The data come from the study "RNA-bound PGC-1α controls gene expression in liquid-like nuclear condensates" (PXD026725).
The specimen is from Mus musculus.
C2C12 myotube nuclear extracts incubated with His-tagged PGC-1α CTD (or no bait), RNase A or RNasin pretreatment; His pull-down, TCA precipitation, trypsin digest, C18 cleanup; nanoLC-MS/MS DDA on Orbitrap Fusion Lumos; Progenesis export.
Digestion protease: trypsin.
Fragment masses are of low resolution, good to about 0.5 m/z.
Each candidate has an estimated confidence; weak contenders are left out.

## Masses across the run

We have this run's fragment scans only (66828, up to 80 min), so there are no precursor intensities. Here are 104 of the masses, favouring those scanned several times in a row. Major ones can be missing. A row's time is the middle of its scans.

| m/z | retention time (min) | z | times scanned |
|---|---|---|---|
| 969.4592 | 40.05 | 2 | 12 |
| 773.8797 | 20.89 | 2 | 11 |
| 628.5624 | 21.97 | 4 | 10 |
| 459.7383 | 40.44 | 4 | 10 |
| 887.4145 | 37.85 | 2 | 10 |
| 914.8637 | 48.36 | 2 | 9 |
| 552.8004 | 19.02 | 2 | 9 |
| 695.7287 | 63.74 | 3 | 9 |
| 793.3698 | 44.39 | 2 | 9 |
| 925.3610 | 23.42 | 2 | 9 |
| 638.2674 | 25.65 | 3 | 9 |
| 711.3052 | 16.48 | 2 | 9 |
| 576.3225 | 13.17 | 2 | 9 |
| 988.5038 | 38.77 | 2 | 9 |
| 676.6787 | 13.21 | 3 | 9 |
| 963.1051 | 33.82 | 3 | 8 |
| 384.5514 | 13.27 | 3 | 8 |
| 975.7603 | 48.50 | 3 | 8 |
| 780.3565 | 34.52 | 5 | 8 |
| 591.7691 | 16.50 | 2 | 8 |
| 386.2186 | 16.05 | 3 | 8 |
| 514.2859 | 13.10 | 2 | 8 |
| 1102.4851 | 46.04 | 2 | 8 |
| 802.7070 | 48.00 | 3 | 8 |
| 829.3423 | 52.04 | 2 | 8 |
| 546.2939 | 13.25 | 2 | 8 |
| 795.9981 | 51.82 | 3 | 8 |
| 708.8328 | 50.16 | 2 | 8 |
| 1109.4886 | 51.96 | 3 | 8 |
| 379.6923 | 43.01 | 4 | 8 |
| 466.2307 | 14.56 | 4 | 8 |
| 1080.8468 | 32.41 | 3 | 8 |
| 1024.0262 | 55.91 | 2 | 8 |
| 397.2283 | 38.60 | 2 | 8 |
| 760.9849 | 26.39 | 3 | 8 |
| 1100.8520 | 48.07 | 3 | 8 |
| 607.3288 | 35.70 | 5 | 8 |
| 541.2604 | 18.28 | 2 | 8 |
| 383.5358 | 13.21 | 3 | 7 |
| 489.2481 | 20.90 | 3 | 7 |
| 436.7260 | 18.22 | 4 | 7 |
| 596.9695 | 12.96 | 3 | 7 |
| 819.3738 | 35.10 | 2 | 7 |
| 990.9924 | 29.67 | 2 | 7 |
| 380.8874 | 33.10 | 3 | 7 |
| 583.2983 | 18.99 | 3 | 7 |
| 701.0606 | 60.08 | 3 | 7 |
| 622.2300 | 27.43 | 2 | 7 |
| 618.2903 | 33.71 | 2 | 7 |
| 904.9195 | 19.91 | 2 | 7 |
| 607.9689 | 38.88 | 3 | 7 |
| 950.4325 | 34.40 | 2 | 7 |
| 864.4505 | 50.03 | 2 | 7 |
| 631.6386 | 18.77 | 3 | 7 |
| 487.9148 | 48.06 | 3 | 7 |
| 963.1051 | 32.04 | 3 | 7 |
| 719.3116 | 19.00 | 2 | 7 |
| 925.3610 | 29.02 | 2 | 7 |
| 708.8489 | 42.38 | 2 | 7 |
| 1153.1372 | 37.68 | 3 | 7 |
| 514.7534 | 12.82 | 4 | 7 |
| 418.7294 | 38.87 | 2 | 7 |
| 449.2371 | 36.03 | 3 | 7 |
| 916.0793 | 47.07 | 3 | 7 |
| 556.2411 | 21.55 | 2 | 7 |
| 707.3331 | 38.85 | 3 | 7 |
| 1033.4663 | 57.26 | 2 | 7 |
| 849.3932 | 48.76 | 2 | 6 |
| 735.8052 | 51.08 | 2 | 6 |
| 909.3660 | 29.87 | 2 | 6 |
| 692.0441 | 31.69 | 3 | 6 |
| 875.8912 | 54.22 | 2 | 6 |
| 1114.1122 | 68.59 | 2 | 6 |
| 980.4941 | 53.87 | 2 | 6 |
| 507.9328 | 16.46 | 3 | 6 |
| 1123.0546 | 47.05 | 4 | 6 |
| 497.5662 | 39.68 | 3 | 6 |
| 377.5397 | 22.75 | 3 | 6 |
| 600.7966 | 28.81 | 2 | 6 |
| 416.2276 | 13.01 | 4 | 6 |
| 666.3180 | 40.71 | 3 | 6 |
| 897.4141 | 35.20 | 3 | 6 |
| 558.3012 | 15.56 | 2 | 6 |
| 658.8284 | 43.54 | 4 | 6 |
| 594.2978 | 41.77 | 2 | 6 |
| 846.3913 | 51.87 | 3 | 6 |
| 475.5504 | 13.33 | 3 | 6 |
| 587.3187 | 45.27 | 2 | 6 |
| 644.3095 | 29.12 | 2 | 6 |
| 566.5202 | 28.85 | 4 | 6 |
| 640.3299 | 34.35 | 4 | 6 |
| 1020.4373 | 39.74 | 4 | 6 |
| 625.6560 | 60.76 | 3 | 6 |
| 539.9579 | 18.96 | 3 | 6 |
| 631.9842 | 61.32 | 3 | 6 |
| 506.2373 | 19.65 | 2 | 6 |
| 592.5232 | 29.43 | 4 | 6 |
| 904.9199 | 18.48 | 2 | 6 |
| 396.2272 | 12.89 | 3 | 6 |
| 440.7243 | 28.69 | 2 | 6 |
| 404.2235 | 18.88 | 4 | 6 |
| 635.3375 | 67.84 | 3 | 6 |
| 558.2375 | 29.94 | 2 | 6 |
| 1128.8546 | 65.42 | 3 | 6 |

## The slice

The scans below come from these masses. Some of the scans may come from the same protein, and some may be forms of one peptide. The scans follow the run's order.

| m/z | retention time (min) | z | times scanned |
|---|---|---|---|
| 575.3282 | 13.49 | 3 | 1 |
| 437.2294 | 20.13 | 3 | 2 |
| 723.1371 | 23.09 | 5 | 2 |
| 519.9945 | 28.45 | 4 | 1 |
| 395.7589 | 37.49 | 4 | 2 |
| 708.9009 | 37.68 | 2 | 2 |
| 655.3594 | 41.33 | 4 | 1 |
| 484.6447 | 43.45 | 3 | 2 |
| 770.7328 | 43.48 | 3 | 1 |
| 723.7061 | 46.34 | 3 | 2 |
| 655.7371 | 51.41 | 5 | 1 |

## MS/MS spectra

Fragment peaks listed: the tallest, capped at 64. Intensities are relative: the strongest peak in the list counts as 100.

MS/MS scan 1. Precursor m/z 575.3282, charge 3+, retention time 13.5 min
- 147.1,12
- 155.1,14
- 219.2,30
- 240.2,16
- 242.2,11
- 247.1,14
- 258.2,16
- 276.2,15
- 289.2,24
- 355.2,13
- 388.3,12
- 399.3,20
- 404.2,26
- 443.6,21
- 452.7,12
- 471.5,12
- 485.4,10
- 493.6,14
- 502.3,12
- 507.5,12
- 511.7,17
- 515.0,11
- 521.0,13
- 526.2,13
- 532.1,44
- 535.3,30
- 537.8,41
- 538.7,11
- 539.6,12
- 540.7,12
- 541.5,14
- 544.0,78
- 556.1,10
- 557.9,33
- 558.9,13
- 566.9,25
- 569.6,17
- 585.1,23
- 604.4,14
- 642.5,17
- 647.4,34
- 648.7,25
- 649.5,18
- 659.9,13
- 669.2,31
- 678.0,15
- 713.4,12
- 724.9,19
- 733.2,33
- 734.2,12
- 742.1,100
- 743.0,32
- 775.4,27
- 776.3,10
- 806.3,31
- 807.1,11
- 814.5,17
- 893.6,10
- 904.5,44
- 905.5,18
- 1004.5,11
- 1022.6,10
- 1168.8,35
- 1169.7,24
Peaks accounted for:
147.1: y1
240.2: b2
258.2: y2-NH3
388.3: y3
569.6: precursor-H2O+++
659.9: b12-H2O++
669.2: b12++ or b6
814.5: y7
ID: [-17.0265]-QQAQETLKNALKLQK - 98%

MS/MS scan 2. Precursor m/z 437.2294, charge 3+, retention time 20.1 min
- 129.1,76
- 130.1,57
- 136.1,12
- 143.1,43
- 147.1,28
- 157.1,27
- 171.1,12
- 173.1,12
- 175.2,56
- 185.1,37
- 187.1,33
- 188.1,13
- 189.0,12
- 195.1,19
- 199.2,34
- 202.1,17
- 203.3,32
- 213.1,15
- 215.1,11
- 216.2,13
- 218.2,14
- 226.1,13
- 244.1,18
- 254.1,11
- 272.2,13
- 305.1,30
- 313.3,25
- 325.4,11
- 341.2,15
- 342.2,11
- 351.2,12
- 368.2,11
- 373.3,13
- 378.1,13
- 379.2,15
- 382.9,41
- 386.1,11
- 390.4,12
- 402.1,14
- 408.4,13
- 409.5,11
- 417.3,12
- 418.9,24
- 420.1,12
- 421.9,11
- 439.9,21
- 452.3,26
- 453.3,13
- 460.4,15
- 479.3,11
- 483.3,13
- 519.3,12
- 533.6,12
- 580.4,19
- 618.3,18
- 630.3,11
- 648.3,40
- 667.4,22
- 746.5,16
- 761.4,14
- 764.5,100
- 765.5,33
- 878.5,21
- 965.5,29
Peaks accounted for:
129.1: y1-H2O
143.1: b2
147.1: y1
216.2: a3
218.2: y2
226.1: b3-H2O
244.1: b3
305.1: y3
382.9: y7++
439.9: y8++
452.3: y4
483.3: y9++
580.4: y5
667.4: y6
764.5: y7
765.5: y7 M+1
878.5: y8
965.5: y9
ID: AATTSNPSKFSAK - 99%

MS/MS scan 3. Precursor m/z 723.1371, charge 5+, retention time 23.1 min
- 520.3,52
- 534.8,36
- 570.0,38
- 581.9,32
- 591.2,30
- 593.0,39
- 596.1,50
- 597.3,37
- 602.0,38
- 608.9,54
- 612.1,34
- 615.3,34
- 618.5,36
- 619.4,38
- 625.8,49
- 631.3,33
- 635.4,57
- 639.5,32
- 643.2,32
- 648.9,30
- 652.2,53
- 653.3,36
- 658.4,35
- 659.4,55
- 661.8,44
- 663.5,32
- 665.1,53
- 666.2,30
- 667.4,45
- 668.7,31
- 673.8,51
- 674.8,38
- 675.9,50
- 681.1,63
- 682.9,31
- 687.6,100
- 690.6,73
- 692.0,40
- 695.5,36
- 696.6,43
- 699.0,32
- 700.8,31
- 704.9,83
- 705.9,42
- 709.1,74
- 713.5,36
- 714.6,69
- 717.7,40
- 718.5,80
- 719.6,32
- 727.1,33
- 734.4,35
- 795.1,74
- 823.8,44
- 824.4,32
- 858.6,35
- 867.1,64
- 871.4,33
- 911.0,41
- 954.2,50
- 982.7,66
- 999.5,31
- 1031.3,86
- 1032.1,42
Peaks accounted for:
520.3: y5
635.4: y6
734.4: y7
871.4: y8
954.2: y18++
982.7: y19++
999.5: y9
1031.3: y20++
ID: LSGSGTHSHGNQSTTVPGSSSGPLQNHQHVDNSSGR - 90%

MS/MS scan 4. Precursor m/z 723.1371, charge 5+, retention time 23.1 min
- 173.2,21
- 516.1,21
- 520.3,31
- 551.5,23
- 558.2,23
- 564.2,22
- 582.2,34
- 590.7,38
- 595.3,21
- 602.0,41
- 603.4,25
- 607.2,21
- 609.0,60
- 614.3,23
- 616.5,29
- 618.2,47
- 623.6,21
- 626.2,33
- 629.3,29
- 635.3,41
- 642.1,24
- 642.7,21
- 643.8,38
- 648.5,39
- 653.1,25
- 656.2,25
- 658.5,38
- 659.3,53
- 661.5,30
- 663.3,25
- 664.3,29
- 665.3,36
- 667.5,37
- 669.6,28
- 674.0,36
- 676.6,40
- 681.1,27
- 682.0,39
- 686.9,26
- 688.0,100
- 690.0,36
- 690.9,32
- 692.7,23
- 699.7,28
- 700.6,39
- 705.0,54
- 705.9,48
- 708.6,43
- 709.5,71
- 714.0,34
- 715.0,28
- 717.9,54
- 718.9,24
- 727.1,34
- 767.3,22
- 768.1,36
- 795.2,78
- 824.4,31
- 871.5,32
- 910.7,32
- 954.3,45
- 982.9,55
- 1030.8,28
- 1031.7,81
The same precursor as scan 3 and at about the same time. Shared peaks include scan 3's y5, y6, y8, y18++, y19++ and y20++.
Peaks accounted for:
173.2: a2 or b4++
520.3: y5
582.2: b12++
635.3: y6
676.6: b14++
688.0: y20+++
871.5: y8
954.3: y18++
982.9: y19++
1030.8: y20++
ID: LSGSGTHSHGNQSTTVPGSSSGPLQNHQHVDNSSGR - 90%

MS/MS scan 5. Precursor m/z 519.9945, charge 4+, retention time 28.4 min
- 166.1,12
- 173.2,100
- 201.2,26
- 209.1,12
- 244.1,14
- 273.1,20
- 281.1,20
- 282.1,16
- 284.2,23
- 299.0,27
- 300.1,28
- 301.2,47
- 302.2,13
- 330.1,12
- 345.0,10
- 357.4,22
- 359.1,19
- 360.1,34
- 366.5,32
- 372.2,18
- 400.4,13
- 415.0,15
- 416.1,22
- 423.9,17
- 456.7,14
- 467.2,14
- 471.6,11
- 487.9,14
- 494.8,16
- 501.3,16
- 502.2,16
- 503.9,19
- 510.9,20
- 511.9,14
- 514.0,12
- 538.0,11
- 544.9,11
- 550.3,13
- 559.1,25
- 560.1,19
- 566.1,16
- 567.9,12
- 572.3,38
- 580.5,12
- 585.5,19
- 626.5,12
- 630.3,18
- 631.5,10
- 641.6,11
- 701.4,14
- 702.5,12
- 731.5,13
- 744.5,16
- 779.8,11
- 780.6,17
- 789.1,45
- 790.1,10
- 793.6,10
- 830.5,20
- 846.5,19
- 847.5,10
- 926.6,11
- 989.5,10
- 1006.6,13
Peaks accounted for:
173.2: a2
201.2: b2
284.2: y2
366.5: y6++
423.9: y7++
501.3: b4
503.9: y8++
567.9: y9++
572.3: b5 or y14+++
701.4: b6
731.5: y6
780.6: b13++
789.1: y13++
830.5: b7
846.5: y7
847.5: y7 M+1
1006.6: y8
ID: TVYHAEEIQC[+57.0215]N[+0.9840]GRSFHK - 95%

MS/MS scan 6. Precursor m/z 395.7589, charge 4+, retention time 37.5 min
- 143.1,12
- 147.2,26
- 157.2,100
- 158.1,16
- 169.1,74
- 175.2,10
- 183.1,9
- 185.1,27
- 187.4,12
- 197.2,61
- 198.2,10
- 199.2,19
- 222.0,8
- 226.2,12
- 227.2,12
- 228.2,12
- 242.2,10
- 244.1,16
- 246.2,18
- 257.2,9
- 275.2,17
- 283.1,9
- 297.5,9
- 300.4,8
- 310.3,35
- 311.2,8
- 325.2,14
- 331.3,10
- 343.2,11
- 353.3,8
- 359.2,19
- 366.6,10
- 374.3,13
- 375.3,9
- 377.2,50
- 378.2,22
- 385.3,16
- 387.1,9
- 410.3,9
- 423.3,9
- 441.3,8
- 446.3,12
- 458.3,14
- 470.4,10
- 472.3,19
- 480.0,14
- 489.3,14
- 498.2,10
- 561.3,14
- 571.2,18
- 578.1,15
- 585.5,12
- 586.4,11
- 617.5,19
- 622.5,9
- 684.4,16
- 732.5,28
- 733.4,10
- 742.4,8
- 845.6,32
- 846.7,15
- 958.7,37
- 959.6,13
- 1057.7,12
Peaks accounted for:
147.2: y1
157.2: a2
185.1: b2
275.2: y2
374.3: y3
423.3: y7++
480.0: y8++
489.3: y4
578.1: y10++
617.5: y5
622.5: b6
732.5: y6
733.4: y6 M+1
845.6: y7
846.7: y7 M+1
958.7: y8
959.6: y8 M+1
1057.7: y9
ID: AIIKPVIIDKDVKK - 99%

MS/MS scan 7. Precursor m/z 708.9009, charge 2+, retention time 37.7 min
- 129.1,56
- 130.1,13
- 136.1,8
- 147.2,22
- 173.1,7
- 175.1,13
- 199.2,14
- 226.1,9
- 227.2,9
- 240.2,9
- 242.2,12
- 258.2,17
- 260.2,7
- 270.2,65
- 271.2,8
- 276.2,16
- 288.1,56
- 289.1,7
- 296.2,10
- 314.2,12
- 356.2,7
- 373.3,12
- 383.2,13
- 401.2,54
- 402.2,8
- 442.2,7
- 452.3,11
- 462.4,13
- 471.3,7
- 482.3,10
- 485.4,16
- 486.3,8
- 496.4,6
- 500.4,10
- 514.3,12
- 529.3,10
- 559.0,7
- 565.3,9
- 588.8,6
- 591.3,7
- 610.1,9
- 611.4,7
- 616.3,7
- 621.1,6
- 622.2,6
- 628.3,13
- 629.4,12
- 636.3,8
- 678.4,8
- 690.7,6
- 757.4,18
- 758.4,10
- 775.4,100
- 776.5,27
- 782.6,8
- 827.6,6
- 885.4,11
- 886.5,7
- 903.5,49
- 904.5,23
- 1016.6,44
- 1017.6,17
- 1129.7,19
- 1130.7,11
Peaks accounted for:
129.1: y1-H2O
147.2: y1 or a2
175.1: b2
258.2: y2-H2O
260.2: a3
270.2: b3-H2O
276.2: y2
288.1: b3
373.3: a4
383.2: b4-H2O
401.2: b4
402.2: b4 M+1
452.3: y8++
462.4: y4
496.4: b5-H2O
514.3: b5
565.3: y10++
591.3: y5
678.4: y6
757.4: y7-H2O
775.4: y7
776.5: y7 M+1
903.5: y8
904.5: y8 M+1
1016.6: y9
1017.6: y9 M+1
1129.7: y10
1130.7: y10 M+1
ID: SSILIKPSESVEK - 99%

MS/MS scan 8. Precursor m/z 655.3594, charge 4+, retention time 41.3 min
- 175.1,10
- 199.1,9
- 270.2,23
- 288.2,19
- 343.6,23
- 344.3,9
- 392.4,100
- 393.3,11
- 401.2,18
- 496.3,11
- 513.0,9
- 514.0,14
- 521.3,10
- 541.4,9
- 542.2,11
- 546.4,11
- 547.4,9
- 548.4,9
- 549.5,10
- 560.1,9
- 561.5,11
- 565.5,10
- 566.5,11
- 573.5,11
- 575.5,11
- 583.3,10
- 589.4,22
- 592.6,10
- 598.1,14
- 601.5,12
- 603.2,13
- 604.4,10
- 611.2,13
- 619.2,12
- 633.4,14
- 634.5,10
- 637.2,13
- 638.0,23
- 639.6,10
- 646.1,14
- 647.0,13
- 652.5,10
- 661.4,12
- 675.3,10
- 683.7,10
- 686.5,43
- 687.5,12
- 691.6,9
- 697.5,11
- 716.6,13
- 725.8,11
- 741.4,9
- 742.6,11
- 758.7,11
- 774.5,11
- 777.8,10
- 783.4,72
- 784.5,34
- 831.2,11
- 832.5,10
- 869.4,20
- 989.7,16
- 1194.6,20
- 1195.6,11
Peaks accounted for:
175.1: y1 or b2
270.2: b3-H2O or y2-H2O
288.2: y2 or b3
392.4: y7++
401.2: b4
496.3: b5-H2O
589.4: y5
686.5: y6
687.5: y6 M+1
777.8: y21+++ or b22+++
783.4: y7
784.5: y7 M+1
869.4: b16++
ID: SSILIKPSESVEKNSHVPPAETIR - 98%

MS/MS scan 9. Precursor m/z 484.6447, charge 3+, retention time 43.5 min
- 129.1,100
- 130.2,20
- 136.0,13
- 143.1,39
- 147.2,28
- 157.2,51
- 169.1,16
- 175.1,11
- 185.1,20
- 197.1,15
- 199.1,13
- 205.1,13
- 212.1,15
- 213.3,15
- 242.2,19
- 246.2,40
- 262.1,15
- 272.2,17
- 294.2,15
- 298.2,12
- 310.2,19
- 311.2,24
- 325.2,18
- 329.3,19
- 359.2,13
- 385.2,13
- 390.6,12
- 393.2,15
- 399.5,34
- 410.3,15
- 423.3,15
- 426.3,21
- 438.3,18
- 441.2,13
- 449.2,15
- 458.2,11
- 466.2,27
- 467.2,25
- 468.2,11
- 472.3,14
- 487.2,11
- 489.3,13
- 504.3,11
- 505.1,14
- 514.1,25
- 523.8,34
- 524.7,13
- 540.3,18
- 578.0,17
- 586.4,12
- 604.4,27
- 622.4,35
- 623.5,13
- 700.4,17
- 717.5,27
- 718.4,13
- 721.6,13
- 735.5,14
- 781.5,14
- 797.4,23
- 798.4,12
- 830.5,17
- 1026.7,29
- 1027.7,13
Compared with scan 6, this peptide measures about 128.09 Da lighter. The peaks in common include that scan's b2, b6 and y1. Shifted by that mass, divided by the ion's charge: that scan's y3 to 246.2 (y2 here), y5 to 489.3 (y4 here), y6 to 604.4 (y5 here), y8 to 830.5 (y7 here), y10++ to 514.1 (y9++ here).
Peaks accounted for:
129.1: y1-H2O
147.2: y1
157.2: a2
185.1: b2
246.2: y2
298.2: b3
426.3: b4
472.3: y4-NH3
489.3: y4
514.1: y9++
578.0: y10++
604.4: y5
622.4: b6
623.5: b6 M+1
717.5: y6 or b7-H2O
735.5: b7
830.5: y7
1026.7: y9
1027.7: y9 M+1
ID: AIIKPVIIDKDVK - 99%

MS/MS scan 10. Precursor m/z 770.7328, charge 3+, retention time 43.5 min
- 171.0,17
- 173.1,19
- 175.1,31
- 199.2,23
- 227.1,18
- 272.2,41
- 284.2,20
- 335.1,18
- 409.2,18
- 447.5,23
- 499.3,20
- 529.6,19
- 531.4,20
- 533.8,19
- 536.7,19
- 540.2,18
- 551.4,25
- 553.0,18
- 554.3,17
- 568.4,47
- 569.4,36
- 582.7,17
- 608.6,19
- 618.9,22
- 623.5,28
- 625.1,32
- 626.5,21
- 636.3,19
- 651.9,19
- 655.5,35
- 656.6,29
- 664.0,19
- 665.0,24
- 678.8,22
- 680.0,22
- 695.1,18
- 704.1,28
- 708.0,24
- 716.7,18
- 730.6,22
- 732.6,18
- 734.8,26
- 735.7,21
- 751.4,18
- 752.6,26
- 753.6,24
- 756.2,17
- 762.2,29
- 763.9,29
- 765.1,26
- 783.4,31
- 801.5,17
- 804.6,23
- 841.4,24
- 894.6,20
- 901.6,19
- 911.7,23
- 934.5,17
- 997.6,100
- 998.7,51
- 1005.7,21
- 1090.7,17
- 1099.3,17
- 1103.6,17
Peaks accounted for:
173.1: a2
175.1: y1
284.2: b3-H2O
568.4: y5
655.5: y6
783.4: y7
841.4: b8
911.7: y8 or b17-H2O++
1099.3: y20++
ID: LSTDTGEHLGLQFQQSPKPAR - 99%

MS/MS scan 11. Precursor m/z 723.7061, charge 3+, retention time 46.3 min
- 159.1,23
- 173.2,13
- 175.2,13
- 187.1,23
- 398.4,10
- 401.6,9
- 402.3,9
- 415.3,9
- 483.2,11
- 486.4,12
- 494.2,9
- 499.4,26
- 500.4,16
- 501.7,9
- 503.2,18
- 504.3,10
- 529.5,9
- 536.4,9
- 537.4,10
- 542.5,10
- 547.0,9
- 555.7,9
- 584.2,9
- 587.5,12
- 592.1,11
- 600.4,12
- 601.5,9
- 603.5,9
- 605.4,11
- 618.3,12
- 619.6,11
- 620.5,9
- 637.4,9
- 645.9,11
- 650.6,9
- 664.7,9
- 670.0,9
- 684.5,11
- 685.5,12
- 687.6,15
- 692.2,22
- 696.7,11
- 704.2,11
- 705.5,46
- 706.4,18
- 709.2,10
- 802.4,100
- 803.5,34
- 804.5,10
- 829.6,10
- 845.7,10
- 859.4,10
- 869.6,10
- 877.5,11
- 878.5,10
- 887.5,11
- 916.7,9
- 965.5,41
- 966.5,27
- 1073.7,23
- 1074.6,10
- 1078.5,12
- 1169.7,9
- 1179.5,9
Peaks accounted for:
159.1: a2
175.2: y1
187.1: b2
483.2: y9++
503.2: y5 or b5
537.4: b11-H2O++
618.3: y6
684.5: b13++
705.5: y7
706.4: y7 M+1
802.4: y8
803.5: y8 M+1
877.5: b9 or b17++
965.5: y9
966.5: y9 M+1
1073.7: b11-H2O
1074.6: b11-H2O M+1
1078.5: y10
ID: SVTSKVTSSITIYPSDSSGPR - 99%

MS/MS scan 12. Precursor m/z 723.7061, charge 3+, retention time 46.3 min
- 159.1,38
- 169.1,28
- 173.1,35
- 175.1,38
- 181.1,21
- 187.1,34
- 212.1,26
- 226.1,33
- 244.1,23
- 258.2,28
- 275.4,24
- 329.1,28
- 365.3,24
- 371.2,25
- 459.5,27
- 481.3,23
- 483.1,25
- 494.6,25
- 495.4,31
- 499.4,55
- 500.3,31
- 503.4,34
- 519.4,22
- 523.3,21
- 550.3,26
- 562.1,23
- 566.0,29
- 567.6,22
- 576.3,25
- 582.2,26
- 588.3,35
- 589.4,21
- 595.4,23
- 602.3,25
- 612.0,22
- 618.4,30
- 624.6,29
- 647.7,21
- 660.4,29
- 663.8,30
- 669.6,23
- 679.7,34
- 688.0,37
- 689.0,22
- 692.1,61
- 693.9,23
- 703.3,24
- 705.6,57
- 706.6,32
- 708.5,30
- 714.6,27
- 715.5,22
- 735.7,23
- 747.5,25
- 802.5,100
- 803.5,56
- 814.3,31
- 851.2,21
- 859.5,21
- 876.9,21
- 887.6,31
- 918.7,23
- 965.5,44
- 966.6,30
The same precursor as scan 11 and at about the same time. The peaks in common include that scan's b2, y1, y6, y8 and y9.
Peaks accounted for:
169.1: b2-H2O
175.1: y1
187.1: b2
329.1: y3
503.4: y5 or b5
618.4: y6
802.5: y8
803.5: y8 M+1
859.5: b9-H2O
965.5: y9
966.6: y9 M+1
ID: SVTSKVTSSITIYPSDSSGPR - 99%

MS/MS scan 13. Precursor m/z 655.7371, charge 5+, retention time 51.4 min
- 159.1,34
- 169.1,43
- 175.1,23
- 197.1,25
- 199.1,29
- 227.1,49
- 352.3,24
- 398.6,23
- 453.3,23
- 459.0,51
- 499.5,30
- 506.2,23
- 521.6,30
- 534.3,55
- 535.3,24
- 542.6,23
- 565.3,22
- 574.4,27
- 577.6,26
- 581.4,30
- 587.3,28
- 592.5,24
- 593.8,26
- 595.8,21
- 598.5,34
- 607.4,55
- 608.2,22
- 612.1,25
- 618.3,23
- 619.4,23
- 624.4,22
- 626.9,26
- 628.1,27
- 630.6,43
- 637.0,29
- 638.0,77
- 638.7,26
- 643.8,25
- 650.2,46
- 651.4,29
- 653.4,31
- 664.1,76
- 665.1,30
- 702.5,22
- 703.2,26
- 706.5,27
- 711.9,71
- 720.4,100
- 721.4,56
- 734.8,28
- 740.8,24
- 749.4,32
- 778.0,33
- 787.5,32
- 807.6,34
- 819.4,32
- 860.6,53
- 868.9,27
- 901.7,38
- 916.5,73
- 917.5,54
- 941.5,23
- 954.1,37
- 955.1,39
Peaks accounted for:
159.1: W immonium
175.1: y1
459.0: y7++
499.5: b8++
534.3: y4
535.3: y4 M+1
607.4: b10++
618.3: b5 or y16+++
664.1: b11++
720.4: y5
721.4: y5 M+1
819.4: y6
860.6: b7
868.9: b15++
916.5: y7
917.5: y7 M+1
954.1: b17++
ID: RIHNPLEHSELPGKQGLPEPEPVWTEER - 99%

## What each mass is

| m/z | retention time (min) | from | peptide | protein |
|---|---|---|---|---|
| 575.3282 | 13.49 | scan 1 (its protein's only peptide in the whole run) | [-17.0265]-QQAQETLKNALKLQK | Alpl (rests on one peptide) |
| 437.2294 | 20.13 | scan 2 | AATTSNPSKFSAK | Csrp3 |
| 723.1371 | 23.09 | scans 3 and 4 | LSGSGTHSHGNQSTTVPGSSSGPLQNHQHVDNSSGR | Ammecr1l |
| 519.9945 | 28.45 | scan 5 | TVYHAEEIQC[+57.0215]N[+0.9840]GRSFHK | Csrp3 |
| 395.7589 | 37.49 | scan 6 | AIIKPVIIDKDVKK | Luzp1 |
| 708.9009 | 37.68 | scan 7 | SSILIKPSESVEK | Luzp1 |
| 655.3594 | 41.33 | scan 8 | SSILIKPSESVEKNSHVPPAETIR | Luzp1 |
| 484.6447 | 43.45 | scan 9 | AIIKPVIIDKDVK | Luzp1 |
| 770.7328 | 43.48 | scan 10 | LSTDTGEHLGLQFQQSPKPAR | Csrp3 |
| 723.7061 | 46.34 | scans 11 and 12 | SVTSKVTSSITIYPSDSSGPR | Luzp1 |
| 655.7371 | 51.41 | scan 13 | RIHNPLEHSELPGKQGLPEPEPVWTEER | Luzp1 |

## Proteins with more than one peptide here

- Scans 2, 5 and 10: 3 peptides of Cysteine and glycine-rich protein 3 (Csrp3, P50462). These scans cover residues 16-32 and 80-113 of its 194 residues.
- Scans 6, 7, 8, 9, 11, 12 and 13: 6 peptides of Leucine zipper protein 1 (Luzp1, Q8R4U7). These scans cover residues 755-768, 788-808, 878-901 and 1030-1057 of its 1068 residues.